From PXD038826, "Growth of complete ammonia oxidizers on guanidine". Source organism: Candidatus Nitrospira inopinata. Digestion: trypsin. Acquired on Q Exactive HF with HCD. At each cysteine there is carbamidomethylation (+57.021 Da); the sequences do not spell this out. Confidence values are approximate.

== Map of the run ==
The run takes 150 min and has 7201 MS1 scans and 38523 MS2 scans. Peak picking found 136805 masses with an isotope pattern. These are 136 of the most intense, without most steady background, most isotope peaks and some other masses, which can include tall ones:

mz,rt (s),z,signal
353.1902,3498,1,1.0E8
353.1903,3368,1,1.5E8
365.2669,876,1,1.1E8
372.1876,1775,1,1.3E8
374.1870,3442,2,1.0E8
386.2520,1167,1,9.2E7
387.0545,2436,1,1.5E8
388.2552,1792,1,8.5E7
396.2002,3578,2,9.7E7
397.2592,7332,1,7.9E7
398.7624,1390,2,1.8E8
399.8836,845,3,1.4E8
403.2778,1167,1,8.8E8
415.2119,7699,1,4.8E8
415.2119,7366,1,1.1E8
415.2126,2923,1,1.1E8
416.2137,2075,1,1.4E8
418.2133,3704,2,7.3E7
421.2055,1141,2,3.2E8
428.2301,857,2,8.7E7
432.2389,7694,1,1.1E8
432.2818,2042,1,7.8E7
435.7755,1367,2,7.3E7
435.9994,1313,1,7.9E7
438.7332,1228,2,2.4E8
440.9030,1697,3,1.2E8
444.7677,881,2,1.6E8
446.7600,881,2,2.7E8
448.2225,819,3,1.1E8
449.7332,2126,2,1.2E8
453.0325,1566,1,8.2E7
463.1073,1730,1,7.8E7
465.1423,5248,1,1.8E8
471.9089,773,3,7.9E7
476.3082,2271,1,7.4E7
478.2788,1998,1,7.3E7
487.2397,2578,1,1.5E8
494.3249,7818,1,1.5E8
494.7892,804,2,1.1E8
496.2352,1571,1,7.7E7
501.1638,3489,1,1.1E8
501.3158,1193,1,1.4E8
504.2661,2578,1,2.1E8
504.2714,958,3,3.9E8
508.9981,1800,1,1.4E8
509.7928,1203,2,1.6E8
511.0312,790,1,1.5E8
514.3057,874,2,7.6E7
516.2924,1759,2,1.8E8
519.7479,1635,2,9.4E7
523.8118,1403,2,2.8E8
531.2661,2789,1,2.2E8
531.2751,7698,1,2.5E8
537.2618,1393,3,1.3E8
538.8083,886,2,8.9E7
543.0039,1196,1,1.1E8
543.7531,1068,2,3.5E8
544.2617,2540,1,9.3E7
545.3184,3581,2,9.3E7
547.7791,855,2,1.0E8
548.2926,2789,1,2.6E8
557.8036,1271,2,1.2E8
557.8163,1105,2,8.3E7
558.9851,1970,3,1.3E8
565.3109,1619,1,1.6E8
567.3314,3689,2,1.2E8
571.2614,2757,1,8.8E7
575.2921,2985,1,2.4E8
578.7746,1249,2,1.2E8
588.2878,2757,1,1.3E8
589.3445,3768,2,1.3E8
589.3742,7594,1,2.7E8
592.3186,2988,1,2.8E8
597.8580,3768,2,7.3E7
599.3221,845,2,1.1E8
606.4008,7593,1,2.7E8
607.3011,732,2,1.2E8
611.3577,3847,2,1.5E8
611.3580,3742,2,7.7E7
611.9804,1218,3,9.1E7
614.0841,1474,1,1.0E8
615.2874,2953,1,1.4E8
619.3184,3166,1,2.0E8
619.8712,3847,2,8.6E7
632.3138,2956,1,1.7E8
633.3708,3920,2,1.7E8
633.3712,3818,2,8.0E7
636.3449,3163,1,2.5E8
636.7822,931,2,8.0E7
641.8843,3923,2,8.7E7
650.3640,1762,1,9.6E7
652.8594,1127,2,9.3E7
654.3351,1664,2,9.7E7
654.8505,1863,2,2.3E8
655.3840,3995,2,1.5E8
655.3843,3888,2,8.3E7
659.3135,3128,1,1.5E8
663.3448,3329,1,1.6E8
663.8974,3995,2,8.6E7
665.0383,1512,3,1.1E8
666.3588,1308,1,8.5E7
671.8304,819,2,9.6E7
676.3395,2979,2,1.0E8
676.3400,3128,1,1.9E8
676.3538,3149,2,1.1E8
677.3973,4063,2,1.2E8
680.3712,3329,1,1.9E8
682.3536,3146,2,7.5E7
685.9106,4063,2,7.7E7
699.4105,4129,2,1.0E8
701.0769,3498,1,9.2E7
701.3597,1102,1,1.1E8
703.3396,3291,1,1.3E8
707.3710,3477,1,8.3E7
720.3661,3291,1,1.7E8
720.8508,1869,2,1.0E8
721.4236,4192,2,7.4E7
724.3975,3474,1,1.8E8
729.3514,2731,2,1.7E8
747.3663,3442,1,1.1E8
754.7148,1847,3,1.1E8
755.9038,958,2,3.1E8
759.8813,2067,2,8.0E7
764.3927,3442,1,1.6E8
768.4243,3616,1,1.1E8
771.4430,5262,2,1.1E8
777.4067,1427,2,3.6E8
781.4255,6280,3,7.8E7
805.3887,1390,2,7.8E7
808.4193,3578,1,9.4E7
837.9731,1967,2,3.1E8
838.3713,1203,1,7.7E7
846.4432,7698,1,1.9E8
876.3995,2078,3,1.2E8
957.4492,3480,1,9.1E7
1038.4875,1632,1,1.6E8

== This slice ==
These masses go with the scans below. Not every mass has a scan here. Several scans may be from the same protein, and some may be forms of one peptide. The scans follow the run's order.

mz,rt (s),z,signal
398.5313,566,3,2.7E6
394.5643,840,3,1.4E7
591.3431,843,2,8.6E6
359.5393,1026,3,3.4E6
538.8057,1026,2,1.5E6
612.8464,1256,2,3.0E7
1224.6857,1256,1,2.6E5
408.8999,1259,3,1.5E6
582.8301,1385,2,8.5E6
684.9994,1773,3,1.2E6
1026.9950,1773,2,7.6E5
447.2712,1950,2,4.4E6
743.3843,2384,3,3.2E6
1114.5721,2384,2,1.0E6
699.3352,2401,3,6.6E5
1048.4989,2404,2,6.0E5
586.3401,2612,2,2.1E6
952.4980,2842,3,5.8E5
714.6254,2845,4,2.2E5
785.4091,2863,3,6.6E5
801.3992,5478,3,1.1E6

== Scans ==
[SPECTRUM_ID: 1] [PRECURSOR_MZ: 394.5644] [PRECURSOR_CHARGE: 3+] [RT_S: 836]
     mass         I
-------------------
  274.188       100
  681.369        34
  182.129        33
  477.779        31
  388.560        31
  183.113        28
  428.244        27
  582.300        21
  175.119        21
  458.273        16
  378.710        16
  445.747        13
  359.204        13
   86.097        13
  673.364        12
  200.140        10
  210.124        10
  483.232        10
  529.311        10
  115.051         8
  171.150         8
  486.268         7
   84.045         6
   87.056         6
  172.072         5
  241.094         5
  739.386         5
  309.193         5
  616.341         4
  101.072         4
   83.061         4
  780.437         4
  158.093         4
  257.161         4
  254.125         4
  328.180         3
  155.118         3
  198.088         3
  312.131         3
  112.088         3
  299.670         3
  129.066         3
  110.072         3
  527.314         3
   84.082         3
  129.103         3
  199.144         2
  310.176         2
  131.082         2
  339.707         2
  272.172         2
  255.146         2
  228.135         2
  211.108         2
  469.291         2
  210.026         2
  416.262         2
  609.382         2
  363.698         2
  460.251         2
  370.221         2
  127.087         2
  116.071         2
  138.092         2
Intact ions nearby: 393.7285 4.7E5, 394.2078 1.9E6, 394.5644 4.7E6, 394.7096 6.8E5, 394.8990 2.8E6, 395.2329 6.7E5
What each peak is: 84.05 imm Q-NH3; 87.06 imm N; 101.07 a1; 112.09 imm R-NH3; 158.09 y1-NH3; 171.15 int VV-CO; 175.12 y1; 199.14 int VV; 200.14 a2; 210.12 b2-H2O; 211.11 b2-NH3; 228.14 b2; 257.16 y2-NH3; 274.19 y2; 309.19 b3-H2O; 310.18 b3-NH3; 339.71 b6-H2O++; 370.22 int VNR; 378.71 y6++; 388.56 parent-H2O+++; 428.24 y7++; 445.75 b8-H2O++; 469.29 int VVNR; 477.78 y8++; 483.23 int NRPD; 486.27 y4; 527.31 y9++; 739.39 y6-NH3
Peptide: QVVVNRPDVR
Reliability: 0.99
Other possibilities: none found
From: ATP-dependent zinc metalloprotease FtsH (ftsH, A0A0S4KSK5, Candidatus Nitrospira)

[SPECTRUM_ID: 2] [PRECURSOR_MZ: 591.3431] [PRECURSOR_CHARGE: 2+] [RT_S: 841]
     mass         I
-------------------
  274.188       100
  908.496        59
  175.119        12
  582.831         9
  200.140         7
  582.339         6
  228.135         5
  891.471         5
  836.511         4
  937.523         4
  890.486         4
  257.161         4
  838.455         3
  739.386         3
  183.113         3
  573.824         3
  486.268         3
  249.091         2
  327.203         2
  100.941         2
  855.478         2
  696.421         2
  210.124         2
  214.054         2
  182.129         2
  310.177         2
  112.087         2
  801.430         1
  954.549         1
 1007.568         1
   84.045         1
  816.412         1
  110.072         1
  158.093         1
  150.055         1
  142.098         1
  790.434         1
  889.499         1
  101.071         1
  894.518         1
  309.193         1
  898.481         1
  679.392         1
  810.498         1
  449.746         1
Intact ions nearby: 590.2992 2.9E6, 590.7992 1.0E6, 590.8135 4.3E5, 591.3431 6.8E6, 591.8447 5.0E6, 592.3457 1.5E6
The same neutral mass as scan 1, at another charge and at about the same time. The peaks in common include scan 1's b2, y1, y2 and y4.
What each peak is: 84.05 imm Q-NH3; 101.07 a1; 112.09 imm R-NH3; 158.09 y1-NH3; 175.12 y1; 200.14 a2; 210.12 b2-H2O; 228.14 b2; 257.16 y2-NH3; 274.19 y2; 309.19 b3-H2O; 310.18 b3-NH3; 327.20 b3; 486.27 y4; 582.34 parent-H2O++; 582.83 parent-NH3++; 679.39 b6-NH3; 696.42 b6; 739.39 y6-NH3; 838.46 y7-NH3; 855.48 y7; 890.49 b8-H2O; 891.47 b8-NH3; 908.50 b8; 937.52 y8-NH3; 954.55 y8; 1007.57 b9
Peptide: QVVVNRPDVR
Reliability: 0.99
Other possibilities: none found
From: ATP-dependent zinc metalloprotease FtsH (ftsH, A0A0S4KSK5, Candidatus Nitrospira)

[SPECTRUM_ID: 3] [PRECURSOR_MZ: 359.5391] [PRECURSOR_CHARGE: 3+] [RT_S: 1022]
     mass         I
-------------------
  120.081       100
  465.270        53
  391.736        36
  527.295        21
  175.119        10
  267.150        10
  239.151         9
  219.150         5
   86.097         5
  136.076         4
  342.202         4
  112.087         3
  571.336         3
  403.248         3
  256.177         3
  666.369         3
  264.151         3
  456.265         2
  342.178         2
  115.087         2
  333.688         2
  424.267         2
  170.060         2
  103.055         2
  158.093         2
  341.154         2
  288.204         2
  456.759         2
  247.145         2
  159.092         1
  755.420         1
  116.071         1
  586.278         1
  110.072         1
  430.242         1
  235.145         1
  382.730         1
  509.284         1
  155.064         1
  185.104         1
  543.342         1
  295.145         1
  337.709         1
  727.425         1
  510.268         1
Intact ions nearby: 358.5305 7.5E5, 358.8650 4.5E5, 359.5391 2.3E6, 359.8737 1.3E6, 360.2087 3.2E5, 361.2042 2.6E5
What each peak is: 112.09 imm R-NH3; 120.08 imm F; 158.09 y1-NH3; 175.12 y1; 219.15 int FV-CO; 247.15 int FV; 256.18 int VR; 264.15 y5++; 267.15 a2; 295.15 b2; 333.69 y6-NH3++; 342.18 y3-NH3; 342.20 y6++; 382.73 y7-H2O++; 391.74 y7++; 403.25 int FVR; 424.27 int VRPA; 430.24 y4; 456.27 y8-H2O++; 456.76 y8-NH3++; 465.27 y8++; 509.28 y5-H2O; 510.27 y5-NH3; 527.30 y5; 666.37 y6-NH3
Peptide: FFVRPAPSR
Reliability: 0.99
Other possibilities: none found
From: UDP-3-O-acylglucosamine N-acyltransferase (lpxD, A0A0S4KVY2, Candidatus Nitrospira)

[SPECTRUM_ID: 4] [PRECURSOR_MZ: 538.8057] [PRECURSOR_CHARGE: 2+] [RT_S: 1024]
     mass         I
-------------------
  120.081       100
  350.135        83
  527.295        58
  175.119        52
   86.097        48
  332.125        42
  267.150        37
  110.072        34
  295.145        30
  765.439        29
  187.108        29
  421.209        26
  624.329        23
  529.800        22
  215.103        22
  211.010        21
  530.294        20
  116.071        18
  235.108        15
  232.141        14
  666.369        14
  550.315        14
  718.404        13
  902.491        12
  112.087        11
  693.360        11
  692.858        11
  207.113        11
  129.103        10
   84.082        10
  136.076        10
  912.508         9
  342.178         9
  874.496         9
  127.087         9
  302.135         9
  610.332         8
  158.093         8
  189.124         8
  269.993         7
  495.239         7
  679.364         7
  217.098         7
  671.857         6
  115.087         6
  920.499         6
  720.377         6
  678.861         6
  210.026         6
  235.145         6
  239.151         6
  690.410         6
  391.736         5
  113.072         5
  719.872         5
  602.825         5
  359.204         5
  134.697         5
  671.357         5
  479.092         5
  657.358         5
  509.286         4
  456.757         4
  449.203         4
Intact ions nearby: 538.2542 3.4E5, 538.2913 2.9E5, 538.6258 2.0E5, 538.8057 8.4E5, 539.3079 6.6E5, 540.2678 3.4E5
Same neutral mass as scan 3, at another charge and at about the same time. Shared peaks include scan 3's b2, y1, y5 and y7++.
What each peak is: 112.09 imm R-NH3; 120.08 imm F; 158.09 y1-NH3; 175.12 y1; 207.11 y4-NH3++; 267.15 a2; 295.15 b2; 342.18 y3-NH3; 359.20 y3; 391.74 y7++; 456.76 y8-NH3++; 509.29 y5-H2O; 527.30 y5; 529.80 parent-H2O++; 530.29 parent-NH3++; 550.32 b4; 666.37 y6-NH3; 690.41 a6; 718.40 b6; 765.44 y7-NH3; 874.50 a8; 902.49 b8; 912.51 y8-NH3
Peptide: FFVRPAPSR
Reliability: 0.90
Other possibilities: none found
From: UDP-3-O-acylglucosamine N-acyltransferase (lpxD, A0A0S4KVY2, Candidatus Nitrospira)

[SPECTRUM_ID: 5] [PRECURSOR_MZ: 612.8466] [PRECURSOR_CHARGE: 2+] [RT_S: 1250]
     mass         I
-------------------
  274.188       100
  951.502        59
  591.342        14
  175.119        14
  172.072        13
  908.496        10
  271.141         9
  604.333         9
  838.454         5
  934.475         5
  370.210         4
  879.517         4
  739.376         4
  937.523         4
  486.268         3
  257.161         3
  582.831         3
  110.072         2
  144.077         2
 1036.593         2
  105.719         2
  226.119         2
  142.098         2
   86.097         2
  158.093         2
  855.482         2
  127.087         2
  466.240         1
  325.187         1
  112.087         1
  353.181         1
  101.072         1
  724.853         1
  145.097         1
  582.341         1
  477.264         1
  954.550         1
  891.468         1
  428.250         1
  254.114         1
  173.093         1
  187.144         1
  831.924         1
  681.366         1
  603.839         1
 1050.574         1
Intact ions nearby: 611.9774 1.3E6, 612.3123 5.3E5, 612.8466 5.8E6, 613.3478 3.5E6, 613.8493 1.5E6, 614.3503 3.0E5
Against scan 2, the neutral mass is about 43.01 Da heavier. The peaks in common include that scan's y1, y2, y4, y7 and y8. Shifted by that mass: that scan's b2 to 271.14, b3 to 370.21, b8 to 951.50, b9 to 1050.57.
What each peak is: 101.07 imm Q; 112.09 imm R-NH3; 144.08 a1; 158.09 y1-NH3; 172.07 b1; 175.12 y1; 254.11 b2-NH3; 257.16 y2-NH3; 271.14 b2; 274.19 y2; 353.18 b3-NH3; 370.21 b3; 486.27 y4; 603.84 parent-H2O++; 604.33 parent-NH3++; 838.45 y7-NH3; 855.48 y7; 934.48 b8-NH3; 937.52 y8-NH3; 951.50 b8; 954.55 y8; 1036.59 y9-NH3; 1050.57 b9
Peptide: [Carbamyl]-QVVVNRPDVR
Reliability: 0.85
Other possibilities: none found
From: ATP-dependent zinc metalloprotease FtsH (ftsH, A0A0S4KSK5, Candidatus Nitrospira)

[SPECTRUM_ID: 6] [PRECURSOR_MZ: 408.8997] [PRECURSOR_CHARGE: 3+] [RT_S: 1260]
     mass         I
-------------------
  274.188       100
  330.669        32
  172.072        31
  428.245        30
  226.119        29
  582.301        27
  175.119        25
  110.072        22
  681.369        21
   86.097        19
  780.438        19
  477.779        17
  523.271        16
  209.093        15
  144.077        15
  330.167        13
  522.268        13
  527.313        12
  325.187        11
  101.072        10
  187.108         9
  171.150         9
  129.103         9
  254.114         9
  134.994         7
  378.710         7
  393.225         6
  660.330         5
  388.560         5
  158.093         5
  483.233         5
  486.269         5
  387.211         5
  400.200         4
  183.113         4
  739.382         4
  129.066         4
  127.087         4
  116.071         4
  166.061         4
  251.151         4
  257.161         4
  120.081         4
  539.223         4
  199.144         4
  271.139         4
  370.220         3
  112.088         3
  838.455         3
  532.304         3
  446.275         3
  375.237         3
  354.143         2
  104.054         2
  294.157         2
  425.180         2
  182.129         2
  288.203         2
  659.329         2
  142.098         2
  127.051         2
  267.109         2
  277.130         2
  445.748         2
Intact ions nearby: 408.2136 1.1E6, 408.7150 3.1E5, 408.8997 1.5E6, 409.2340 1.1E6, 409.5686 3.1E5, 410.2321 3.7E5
The same neutral mass as scan 5, at another charge and at about the same time. Shared peaks include that scan's b1, b2, y1, y2 and y4.
What each peak is: 101.07 imm Q; 112.09 imm R-NH3; 144.08 a1; 158.09 y1-NH3; 171.15 int VV-CO; 172.07 b1; 175.12 y1; 199.14 int VV; 254.11 b2-NH3; 257.16 y2-NH3; 271.14 b2; 274.19 y2; 370.22 int VNR; 378.71 y6++; 428.25 y7++; 477.78 y8++; 483.23 int NRPD; 486.27 y4; 527.31 y9++; 739.38 y6-NH3; 838.46 y7-NH3
Peptide: [Carbamyl]-QVVVNRPDVR
Reliability: 0.90
Other possibilities: none found
From: ATP-dependent zinc metalloprotease FtsH (ftsH, A0A0S4KSK5, Candidatus Nitrospira)

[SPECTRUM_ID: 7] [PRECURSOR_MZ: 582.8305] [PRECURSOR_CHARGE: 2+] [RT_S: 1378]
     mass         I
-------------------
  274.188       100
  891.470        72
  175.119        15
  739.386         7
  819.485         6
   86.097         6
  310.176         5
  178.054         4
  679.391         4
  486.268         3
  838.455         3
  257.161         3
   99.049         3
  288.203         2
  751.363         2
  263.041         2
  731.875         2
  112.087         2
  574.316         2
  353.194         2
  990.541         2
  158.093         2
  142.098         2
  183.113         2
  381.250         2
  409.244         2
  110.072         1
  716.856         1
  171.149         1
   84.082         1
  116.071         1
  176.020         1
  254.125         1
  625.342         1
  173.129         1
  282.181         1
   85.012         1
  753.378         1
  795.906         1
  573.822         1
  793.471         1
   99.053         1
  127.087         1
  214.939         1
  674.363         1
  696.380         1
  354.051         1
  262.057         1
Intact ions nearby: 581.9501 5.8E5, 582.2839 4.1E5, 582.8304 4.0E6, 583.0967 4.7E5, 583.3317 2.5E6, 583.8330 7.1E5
Compared with scan 1, the neutral mass is about 17.02 Da lighter. Shared peaks include scan 1's y1, y2 and y4.
What each peak is: 112.09 imm R-NH3; 158.09 y1-NH3; 175.12 y1; 183.11 a2; 257.16 y2-NH3; 274.19 y2; 282.18 a3; 310.18 b3; 381.25 a4; 409.24 b4; 486.27 y4; 573.82 parent-H2O++; 574.32 parent-NH3++; 625.34 y5-NH3; 679.39 b6; 739.39 y6-NH3; 838.46 y7-NH3; 891.47 b8; 990.54 b9
Peptide: [Gln->pyro-Glu]-QVVVNRPDVR
Reliability: 0.98
Other possibilities: none found
From: ATP-dependent zinc metalloprotease FtsH (ftsH, A0A0S4KSK5, Candidatus Nitrospira)

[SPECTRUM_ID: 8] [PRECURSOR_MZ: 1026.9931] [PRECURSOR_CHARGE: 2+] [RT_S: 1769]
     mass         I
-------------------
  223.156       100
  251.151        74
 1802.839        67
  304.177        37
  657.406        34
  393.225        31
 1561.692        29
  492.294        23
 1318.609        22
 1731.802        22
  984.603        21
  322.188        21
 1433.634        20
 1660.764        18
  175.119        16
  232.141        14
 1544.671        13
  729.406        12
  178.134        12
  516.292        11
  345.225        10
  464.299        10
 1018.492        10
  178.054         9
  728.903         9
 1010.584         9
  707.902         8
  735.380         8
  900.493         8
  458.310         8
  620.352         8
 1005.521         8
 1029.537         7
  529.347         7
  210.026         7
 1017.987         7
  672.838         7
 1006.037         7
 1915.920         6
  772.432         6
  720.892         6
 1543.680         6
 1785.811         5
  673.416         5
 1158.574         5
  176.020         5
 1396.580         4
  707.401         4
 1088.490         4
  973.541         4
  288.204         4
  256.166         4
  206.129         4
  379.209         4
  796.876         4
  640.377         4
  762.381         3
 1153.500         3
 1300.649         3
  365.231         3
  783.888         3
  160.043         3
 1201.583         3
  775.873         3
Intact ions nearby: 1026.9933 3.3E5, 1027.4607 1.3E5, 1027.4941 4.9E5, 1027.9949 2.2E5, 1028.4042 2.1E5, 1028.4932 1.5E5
What each peak is: 175.12 y1; 223.16 a2; 232.14 y2; 251.15 b2; 256.17 int IAA; 304.18 b3-H2O; 322.19 b3; 345.23 y3; 365.23 a4; 393.23 b4; 458.31 y4; 464.30 a5; 492.29 b5; 529.35 y5; 620.35 b6; 640.38 y6-NH3; 657.41 y6; 735.38 b7; 772.43 y7; 900.49 y8; 1017.99 parent-H2O++; 1018.49 parent-H2O++ M+1; 1029.54 y9; 1153.50 b10; 1158.57 y10; 1318.61 y11; 1396.58 b12; 1433.63 y12; 1543.68 y13-H2O; 1544.67 y13-NH3; 1561.69 y13; 1660.76 y14; 1731.80 y15; 1785.81 y16-NH3; 1802.84 y16; 1915.92 y17
Peptide: HIAAVQDCEEQDQALLGR
Reliability: 0.99
Other possibilities: none found
From: Uncharacterized HIT-like protein aq_141 (NITINOP_0112, A0A0S4KP73, Candidatus Nitrospira)

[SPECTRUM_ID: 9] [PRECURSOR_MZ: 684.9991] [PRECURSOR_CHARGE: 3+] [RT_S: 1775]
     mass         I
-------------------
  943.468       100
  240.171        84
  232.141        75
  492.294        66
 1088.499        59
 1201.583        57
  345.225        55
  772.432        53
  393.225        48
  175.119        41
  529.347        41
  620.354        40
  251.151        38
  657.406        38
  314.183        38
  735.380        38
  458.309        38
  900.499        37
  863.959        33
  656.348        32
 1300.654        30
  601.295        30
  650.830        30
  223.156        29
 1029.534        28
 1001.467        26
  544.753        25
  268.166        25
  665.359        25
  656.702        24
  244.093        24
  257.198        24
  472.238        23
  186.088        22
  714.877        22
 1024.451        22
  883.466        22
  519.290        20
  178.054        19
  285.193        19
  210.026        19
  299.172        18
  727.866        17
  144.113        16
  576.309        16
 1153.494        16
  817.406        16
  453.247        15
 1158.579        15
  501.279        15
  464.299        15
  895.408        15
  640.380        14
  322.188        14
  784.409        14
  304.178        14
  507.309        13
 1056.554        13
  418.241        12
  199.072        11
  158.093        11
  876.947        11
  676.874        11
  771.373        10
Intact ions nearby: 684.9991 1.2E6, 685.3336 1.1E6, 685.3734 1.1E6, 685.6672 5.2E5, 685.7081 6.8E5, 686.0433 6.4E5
Same neutral mass as scan 8, in a different charge state and at about the same time. Shared peaks include scan 8's y3, y4, y5, y6, y7, y8, y9 and y10.
What each peak is: 158.09 y1-NH3; 175.12 y1; 223.16 a2; 232.14 y2; 244.09 int QD; 251.15 b2; 299.17 int AVQ; 304.18 b3-H2O; 322.19 b3; 345.23 y3; 393.23 b4; 458.31 y4; 464.30 a5; 492.29 b5; 529.35 y5; 620.35 b6; 640.38 y6-NH3; 657.41 y6; 735.38 b7; 772.43 y7; 883.47 y8-NH3; 895.41 b8; 900.50 y8; 1024.45 b9; 1029.53 y9; 1153.49 b10; 1158.58 y10
Peptide: HIAAVQDCEEQDQALLGR
Reliability: 0.99
Other possibilities: none found
From: Uncharacterized HIT-like protein aq_141 (NITINOP_0112, A0A0S4KP73, Candidatus Nitrospira)

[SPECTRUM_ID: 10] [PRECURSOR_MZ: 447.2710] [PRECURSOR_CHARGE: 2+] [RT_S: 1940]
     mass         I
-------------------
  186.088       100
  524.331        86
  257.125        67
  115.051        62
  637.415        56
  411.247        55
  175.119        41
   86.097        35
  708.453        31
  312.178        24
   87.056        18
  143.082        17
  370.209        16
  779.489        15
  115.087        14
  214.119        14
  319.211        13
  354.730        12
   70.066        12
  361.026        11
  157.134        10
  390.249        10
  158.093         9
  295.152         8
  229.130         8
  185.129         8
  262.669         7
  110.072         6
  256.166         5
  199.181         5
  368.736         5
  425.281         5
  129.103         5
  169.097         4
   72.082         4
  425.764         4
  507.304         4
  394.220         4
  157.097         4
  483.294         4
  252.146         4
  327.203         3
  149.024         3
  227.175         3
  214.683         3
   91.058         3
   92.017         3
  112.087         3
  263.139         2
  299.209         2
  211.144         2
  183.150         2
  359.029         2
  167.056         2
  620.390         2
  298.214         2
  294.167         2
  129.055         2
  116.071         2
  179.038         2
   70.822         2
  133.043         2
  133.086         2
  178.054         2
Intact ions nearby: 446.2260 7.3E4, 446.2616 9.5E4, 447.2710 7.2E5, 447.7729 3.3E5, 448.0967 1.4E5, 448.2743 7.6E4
What each peak is: 72.08 imm V; 86.10 imm L/I; 87.06 a1; 110.07 imm H; 112.09 imm R-NH3; 115.05 b1; 115.09 int AA-CO; 143.08 int AA; 157.13 int AL-CO; 158.09 a2; 175.12 y1; 185.13 int AL; 186.09 b2; 199.18 int LL-CO; 227.18 int LL; 229.13 a3; 256.17 int AAL; 257.13 b3; 262.67 y4++; 294.17 y2-H2O; 295.15 y2-NH3; 298.21 int ALL; 312.18 y2; 319.21 y5++; 354.73 y6++; 370.21 b4; 390.25 y7++; 394.22 y3-NH3; 411.25 y3; 483.29 b5; 507.30 y4-NH3; 524.33 y4; 620.39 y5-NH3; 637.42 y5; 708.45 y6; 779.49 y7
Peptide: [Carbamyl]-AAALLVHR
Reliability: 0.90
Other possibilities: none found
From: UDP-3-O-acylglucosamine N-acyltransferase (lpxD, A0A0S4KVY2, Candidatus Nitrospira)

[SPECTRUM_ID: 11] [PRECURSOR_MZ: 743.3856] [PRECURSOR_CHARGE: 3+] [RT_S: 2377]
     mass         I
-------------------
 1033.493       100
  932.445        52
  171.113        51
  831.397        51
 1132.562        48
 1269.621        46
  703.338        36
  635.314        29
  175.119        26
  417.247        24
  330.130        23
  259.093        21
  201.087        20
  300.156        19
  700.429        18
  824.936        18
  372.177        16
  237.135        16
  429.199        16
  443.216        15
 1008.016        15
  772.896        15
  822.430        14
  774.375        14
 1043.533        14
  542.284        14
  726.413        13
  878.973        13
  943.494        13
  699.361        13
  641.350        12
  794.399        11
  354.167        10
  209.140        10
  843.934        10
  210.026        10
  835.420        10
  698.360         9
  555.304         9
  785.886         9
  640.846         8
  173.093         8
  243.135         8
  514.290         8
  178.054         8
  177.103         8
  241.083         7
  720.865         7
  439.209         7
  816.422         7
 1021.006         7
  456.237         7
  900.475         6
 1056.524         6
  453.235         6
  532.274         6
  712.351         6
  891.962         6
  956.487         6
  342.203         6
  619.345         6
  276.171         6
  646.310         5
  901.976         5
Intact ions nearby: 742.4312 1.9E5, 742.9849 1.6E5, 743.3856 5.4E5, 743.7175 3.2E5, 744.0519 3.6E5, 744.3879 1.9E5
What each peak is: 171.11 b2; 173.09 int AE-CO; 175.12 y1; 201.09 int AE; 209.14 int HV-CO; 237.14 int HV; 241.08 int EE-H2O; 243.14 int EL; 259.09 int EE; 300.16 b3; 330.13 int AEE; 342.20 int ELV; 354.17 int EEL-H2O; 372.18 int EEL; 417.25 y3; 429.20 b4; 443.22 int AEEL; 456.24 int FK[Carbamyl]H; 514.29 a5; 532.27 y4; 542.28 b5; 555.30 int VFK[Carbamyl]H; 635.31 y12++; 641.35 b6; 646.31 y5; 703.34 y6; 712.35 y13-NH3++; 720.87 y13++; 774.38 y7; 785.89 y14-NH3++; 794.40 y14++; 831.40 y8; 835.42 y15-NH3++; 843.93 y15++; 891.96 y16-NH3++; 900.48 y16++; 932.45 y9; 956.49 y17-NH3++; 1021.01 y18-NH3++; 1033.49 y10; 1056.52 y19-NH3++; 1132.56 y11; 1269.62 y12
Peptide: VAEELVFK[Carbamyl]HVTTGAGNDLER
Reliability: 0.90
Other possibilities: none found
From: ATP-dependent zinc metalloprotease FtsH (ftsH, A0A0S4KSK5, Candidatus Nitrospira)

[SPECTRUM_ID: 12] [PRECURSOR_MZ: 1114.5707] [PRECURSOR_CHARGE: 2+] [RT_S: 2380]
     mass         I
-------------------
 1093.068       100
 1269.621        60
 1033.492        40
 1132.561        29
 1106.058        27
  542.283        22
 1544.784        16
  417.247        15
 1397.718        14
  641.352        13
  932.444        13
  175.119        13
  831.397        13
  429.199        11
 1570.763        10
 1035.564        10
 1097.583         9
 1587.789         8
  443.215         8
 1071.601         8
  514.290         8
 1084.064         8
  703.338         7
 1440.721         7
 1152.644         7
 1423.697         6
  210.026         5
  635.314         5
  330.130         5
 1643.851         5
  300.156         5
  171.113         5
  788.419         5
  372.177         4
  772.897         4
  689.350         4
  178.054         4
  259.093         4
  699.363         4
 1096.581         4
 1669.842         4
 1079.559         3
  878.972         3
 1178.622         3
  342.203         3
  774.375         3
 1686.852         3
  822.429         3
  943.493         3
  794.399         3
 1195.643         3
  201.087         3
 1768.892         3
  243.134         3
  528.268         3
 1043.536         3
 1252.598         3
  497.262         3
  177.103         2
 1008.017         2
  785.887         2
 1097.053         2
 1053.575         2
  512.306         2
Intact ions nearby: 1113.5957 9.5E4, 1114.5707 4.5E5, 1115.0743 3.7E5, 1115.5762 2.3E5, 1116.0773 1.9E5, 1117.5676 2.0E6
Same neutral mass as scan 11, in a different charge state and at about the same time. The peaks in common include that scan's y7, y8, y9, y10, y11, y12, y12++ and y14++.
What each peak is: 171.11 b2; 175.12 y1; 201.09 int AE; 243.13 int EL; 259.09 int EE; 300.16 b3; 330.13 int AEE; 342.20 int ELV; 372.18 int EEL; 417.25 y3; 429.20 b4; 443.22 int AEEL; 514.29 a5; 542.28 b5; 635.31 y12++; 641.35 b6; 703.34 y6; 774.38 y7; 785.89 y14-NH3++; 788.42 b7; 794.40 y14++; 831.40 y8; 932.44 y9; 1033.49 y10; 1079.56 b9-NH3; 1096.58 b9; 1106.06 parent-NH3++; 1132.56 y11; 1178.62 b10-NH3; 1195.64 b10; 1252.60 y12-NH3; 1269.62 y12; 1423.70 y13-NH3; 1440.72 y13; 1570.76 y14-NH3; 1587.79 y14; 1669.84 y15-NH3; 1686.85 y15
Peptide: VAEELVFK[Carbamyl]HVTTGAGNDLER
Reliability: 0.90
Other possibilities: none found
From: ATP-dependent zinc metalloprotease FtsH (ftsH, A0A0S4KSK5, Candidatus Nitrospira)

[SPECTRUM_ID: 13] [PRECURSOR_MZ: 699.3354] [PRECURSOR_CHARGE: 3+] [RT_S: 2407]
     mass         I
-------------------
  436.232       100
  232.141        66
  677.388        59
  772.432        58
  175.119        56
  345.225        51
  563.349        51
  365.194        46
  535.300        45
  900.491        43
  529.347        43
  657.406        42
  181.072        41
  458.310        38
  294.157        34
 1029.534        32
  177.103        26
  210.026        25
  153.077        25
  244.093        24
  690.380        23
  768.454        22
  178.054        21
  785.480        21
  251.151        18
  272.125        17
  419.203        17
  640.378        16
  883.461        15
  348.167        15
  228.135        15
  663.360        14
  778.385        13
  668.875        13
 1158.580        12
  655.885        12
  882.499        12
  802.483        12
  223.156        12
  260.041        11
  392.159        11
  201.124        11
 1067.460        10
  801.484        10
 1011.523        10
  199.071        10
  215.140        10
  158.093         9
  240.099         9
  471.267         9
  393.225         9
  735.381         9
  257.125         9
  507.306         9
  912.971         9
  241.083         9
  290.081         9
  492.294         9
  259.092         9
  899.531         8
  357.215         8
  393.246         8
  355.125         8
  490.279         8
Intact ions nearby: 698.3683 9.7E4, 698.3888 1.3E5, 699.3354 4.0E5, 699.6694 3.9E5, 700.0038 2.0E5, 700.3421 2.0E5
Against scan 9, this peptide measures about 43.01 Da heavier. The peaks in common include scan 9's y3, y4, y5, y6, y7, y8, y9 and y10. Moved by the same mass: that scan's b2 to 294.16, b3 to 365.19, b4 to 436.23, b5 to 535.30, b6 to 663.36.
What each peak is: 153.08 a1; 158.09 y1-NH3; 175.12 y1; 181.07 b1; 228.14 int VQ; 232.14 y2; 241.08 int EE-H2O; 244.09 int QD; 259.09 int EE; 290.08 int CE; 294.16 b2; 345.23 y3; 365.19 b3; 436.23 b4; 458.31 y4; 507.31 a5; 529.35 y5; 535.30 b5; 640.38 y6-NH3; 657.41 y6; 663.36 b6; 772.43 y7; 778.39 b7; 883.46 y8-NH3; 900.49 y8; 1011.52 y9-H2O; 1029.53 y9; 1067.46 b9; 1158.58 y10
Peptide: [Carbamyl]-HIAAVQDCEEQDQALLGR
Reliability: 0.90
Other possibilities: none found
From: Uncharacterized HIT-like protein aq_141 (NITINOP_0112, A0A0S4KP73, Candidatus Nitrospira)

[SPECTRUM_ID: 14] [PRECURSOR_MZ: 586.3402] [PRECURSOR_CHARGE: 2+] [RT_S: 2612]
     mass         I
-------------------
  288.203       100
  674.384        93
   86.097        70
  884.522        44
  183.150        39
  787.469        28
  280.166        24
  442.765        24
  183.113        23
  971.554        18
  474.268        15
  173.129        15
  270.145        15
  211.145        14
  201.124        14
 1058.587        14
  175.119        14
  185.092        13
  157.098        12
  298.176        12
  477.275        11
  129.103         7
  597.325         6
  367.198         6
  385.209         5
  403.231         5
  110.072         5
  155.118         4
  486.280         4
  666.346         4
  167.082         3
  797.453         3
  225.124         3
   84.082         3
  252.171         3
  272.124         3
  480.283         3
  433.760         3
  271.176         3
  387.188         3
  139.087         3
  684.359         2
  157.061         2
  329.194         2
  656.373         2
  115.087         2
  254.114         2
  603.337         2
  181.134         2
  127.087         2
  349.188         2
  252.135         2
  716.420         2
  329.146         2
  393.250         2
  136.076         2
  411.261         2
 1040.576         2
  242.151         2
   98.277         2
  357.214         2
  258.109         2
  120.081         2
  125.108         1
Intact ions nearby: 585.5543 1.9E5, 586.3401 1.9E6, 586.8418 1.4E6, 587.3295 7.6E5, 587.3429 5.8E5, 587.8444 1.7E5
What each peak is: 86.10 imm L/I; 157.10 int SP-CO; 167.08 int SP-H2O; 173.13 a2; 175.12 y1; 183.11 b2-H2O; 183.15 int PI-CO; 185.09 int SP; 201.12 b2; 211.15 int PI; 254.11 int SSP-H2O; 270.15 b3-H2O; 271.18 y2-NH3; 272.12 int SSP; 280.17 int SPI-H2O; 288.20 y2; 298.18 int SPI; 357.21 a4; 367.20 b4-H2O; 385.21 b4; 387.19 int SLAD; 403.23 y3; 411.26 int PISL; 433.76 y8-H2O++; 442.77 y8++; 474.27 y4; 477.28 y9-H2O++; 480.28 b5-H2O; 486.28 y9++; 597.33 int PISLAD; 656.37 y6-H2O; 674.38 y6; 787.47 y7; 884.52 y8; 971.55 y9; 1040.58 y10-H2O; 1058.59 y10
Peptide: LSSPISLADIR
Reliability: 0.99
Other possibilities: none found
From: UDP-3-O-acylglucosamine N-acyltransferase (lpxD, A0A0S4KVY2, Candidatus Nitrospira)

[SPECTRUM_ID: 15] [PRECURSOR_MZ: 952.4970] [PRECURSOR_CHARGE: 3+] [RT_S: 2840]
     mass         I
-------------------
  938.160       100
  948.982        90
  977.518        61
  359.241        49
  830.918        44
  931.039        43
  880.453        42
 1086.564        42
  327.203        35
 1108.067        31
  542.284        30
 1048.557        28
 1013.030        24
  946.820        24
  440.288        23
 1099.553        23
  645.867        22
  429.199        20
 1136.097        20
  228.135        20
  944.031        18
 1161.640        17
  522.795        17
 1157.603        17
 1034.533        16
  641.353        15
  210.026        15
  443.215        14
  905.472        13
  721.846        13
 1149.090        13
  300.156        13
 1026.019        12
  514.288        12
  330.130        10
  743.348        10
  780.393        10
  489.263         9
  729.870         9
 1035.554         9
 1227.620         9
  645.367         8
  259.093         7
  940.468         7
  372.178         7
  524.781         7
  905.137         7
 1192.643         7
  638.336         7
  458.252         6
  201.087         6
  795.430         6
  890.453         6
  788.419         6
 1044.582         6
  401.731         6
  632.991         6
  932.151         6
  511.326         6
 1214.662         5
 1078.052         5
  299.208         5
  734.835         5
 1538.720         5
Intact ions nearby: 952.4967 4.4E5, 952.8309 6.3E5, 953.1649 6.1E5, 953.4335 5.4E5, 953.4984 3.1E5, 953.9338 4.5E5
Compared with scan 11, this peptide measures about 627.33 Da heavier. The peaks in common include that scan's b3, b4, b5 and b6. Moved by the same mass, divided by the ion's charge: scan 11's y3 to 1044.58 (y9 here), y12++ to 948.98 (y18++ here), y13++ to 1034.53 (y19++ here), y14++ to 1108.07 (y20++ here), y15++ to 1157.60 (y21++ here).
What each peak is: 201.09 int AE; 259.09 int EE; 300.16 b3; 330.13 int AEE; 359.24 y3; 372.18 int EEL; 401.73 y7++; 429.20 b4; 443.22 int AEEL; 514.29 a5; 522.80 y9++; 542.28 b5; 641.35 b6; 729.87 y14++; 780.39 y15++; 788.42 b7; 830.92 y16++; 880.45 y17++; 940.47 y18-NH3++; 946.82 parent-NH3+++; 948.98 y18++; 1026.02 y19-NH3++; 1034.53 y19++; 1044.58 y9; 1099.55 y20-NH3++; 1108.07 y20++; 1149.09 y21-NH3++; 1157.60 y21++
Peptide: VAEELVFK[Carbamyl]HVTTGAGNDLERATDLAR
Reliability: 0.90
Other possibilities: none found
From: ATP-dependent zinc metalloprotease FtsH (ftsH, A0A0S4KSK5, Candidatus Nitrospira)

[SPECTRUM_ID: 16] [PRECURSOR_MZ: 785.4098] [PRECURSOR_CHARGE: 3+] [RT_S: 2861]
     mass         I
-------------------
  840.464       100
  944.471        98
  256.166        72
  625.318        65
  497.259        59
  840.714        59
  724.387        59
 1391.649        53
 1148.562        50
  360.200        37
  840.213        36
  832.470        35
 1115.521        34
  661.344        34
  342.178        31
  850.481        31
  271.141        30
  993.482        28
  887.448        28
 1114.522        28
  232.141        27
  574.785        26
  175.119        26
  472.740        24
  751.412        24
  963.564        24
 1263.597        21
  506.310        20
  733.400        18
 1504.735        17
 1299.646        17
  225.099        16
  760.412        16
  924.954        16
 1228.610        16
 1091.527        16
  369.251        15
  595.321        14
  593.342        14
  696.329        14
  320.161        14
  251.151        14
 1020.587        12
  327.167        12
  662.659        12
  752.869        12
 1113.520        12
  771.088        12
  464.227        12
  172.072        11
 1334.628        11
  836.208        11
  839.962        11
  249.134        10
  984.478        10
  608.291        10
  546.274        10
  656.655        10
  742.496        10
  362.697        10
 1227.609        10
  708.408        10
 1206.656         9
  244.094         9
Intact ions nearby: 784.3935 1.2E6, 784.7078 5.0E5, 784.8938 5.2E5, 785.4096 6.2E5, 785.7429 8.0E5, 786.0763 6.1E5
What each peak is: 175.12 y1; 225.10 int HS; 232.14 y2; 244.09 int GAD; 249.13 y4++; 251.15 int IH; 256.17 b2; 320.16 int GYV; 360.20 y3; 362.70 y6++; 369.25 b3; 464.23 y8-NH3++; 472.74 y8++; 497.26 y4; 506.31 b4; 546.27 y9++; 574.79 y10++; 593.34 b5; 608.29 y5-NH3; 625.32 y5; 662.66 y19+++; 696.33 y13++; 724.39 y6; 733.40 b7-H2O; 751.41 b7; 752.87 y14++; 832.47 b8-H2O; 850.48 b8; 887.45 y7; 924.95 y18++; 944.47 y8; 963.56 b9; 984.48 y19-H2O++; 993.48 y19++; 1020.59 b10; 1148.56 y10; 1206.66 b12; 1263.60 y11; 1334.63 y12; 1391.65 y13; 1504.74 y14
Peptide: [Carbamyl]-VIIHSGTVIGADGFGYVQHQGR
Reliability: 0.90
Other possibilities: none found
From: UDP-3-O-acylglucosamine N-acyltransferase (lpxD, A0A0S4KVY2, Candidatus Nitrospira)

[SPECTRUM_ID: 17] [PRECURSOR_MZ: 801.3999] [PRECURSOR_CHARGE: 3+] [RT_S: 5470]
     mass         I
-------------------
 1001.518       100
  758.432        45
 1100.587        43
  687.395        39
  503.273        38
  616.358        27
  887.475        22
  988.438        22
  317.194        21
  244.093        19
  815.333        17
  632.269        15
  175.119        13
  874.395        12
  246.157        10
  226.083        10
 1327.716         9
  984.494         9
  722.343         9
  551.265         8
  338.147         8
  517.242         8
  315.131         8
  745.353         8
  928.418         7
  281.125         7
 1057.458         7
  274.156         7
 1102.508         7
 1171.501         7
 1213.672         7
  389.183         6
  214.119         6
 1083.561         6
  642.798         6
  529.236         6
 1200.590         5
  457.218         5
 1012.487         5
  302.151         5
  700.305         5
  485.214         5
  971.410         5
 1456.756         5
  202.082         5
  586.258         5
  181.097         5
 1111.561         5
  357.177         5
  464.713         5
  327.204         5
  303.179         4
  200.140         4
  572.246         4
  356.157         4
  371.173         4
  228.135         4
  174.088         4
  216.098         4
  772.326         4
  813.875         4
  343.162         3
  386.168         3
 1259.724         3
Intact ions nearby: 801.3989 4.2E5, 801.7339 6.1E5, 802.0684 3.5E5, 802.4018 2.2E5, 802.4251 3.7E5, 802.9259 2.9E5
What each peak is: 174.09 a2; 175.12 y1; 200.14 int NL-CO; 202.08 b2; 214.12 int VN; 216.10 int SGA; 226.08 int EN-H2O; 228.14 int NL; 244.09 int EN; 246.16 y2; 281.13 b3-H2O; 302.15 int PGF; 315.13 int NEA; 317.19 y3; 327.20 int NLV; 338.15 b4-H2O; 343.16 int VNE; 356.16 b4; 357.18 int LEN; 386.17 int NEAA; 389.18 int PGFS; 485.21 b5-H2O; 503.27 y4; 517.24 int PGFSGA; 572.25 b6-H2O; 616.36 y5; 687.40 y6; 700.31 b8-H2O; 758.43 y7; 815.33 b9-H2O; 887.48 y8; 928.42 b10-H2O; 984.49 y9-NH3; 1001.52 y9; 1057.46 b11-H2O; 1083.56 y10-NH3; 1100.59 y10; 1171.50 b12-H2O; 1213.67 y11; 1327.72 y12; 1456.76 y13
Peptide: [Carbamyl]-GTPGFSGADLENLVNEAALWAAR
Reliability: 0.70
Other possibilities: none found
From: ATP-dependent zinc metalloprotease FtsH (ftsH, A0A0S4KSK5, Candidatus Nitrospira), if the peptide is right

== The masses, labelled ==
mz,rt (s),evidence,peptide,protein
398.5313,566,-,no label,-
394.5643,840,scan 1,QVVVNRPDVR,ftsH
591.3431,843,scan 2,QVVVNRPDVR,ftsH
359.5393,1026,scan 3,FFVRPAPSR,lpxD
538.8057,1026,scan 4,FFVRPAPSR,lpxD
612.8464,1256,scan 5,[Carbamyl]-QVVVNRPDVR,ftsH
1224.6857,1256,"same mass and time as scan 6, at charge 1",[Carbamyl]-QVVVNRPDVR,ftsH
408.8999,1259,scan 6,[Carbamyl]-QVVVNRPDVR,ftsH
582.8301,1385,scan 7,[Gln->pyro-Glu]-QVVVNRPDVR,ftsH
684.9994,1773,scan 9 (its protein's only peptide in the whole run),HIAAVQDCEEQDQALLGR,Uncharacterized HIT-like protein aq_141 (A0A0S4KP73) (rests on one peptide)
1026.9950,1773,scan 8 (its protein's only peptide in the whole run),HIAAVQDCEEQDQALLGR,Uncharacterized HIT-like protein aq_141 (A0A0S4KP73) (rests on one peptide)
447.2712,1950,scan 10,[Carbamyl]-AAALLVHR,lpxD
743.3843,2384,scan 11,VAEELVFK[Carbamyl]HVTTGAGNDLER,ftsH
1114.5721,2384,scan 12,VAEELVFK[Carbamyl]HVTTGAGNDLER,ftsH
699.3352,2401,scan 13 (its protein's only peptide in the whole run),[Carbamyl]-HIAAVQDCEEQDQALLGR,Uncharacterized HIT-like protein aq_141 (A0A0S4KP73) (rests on one peptide)
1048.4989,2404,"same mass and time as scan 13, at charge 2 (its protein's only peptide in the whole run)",[Carbamyl]-HIAAVQDCEEQDQALLGR,Uncharacterized HIT-like protein aq_141 (A0A0S4KP73) (rests on one peptide)
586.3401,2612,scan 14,LSSPISLADIR,lpxD
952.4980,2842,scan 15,VAEELVFK[Carbamyl]HVTTGAGNDLERATDLAR,ftsH
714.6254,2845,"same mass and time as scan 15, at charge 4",VAEELVFK[Carbamyl]HVTTGAGNDLERATDLAR,ftsH
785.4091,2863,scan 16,[Carbamyl]-VIIHSGTVIGADGFGYVQHQGR,lpxD
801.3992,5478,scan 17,[Carbamyl]-GTPGFSGADLENLVNEAALWAAR (uncertain),"ftsH, if the peptide is right"

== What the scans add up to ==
- Scans 1, 2, 5, 6, 7, 11, 12 and 15: 3 peptides of ATP-dependent zinc metalloprotease FtsH (ftsH, A0A0S4KSK5, Candidatus Nitrospira). These scans cover residues 318-327 and 476-501 of its 604 residues. Scan 17 may belong here too.
- Scans 3, 4, 10, 14 and 16: 4 peptides of UDP-3-O-acylglucosamine N-acyltransferase (lpxD, A0A0S4KVY2, Candidatus Nitrospira). These scans cover residues 6-16, 62-69, 95-103 and 175-196 of its 367 residues.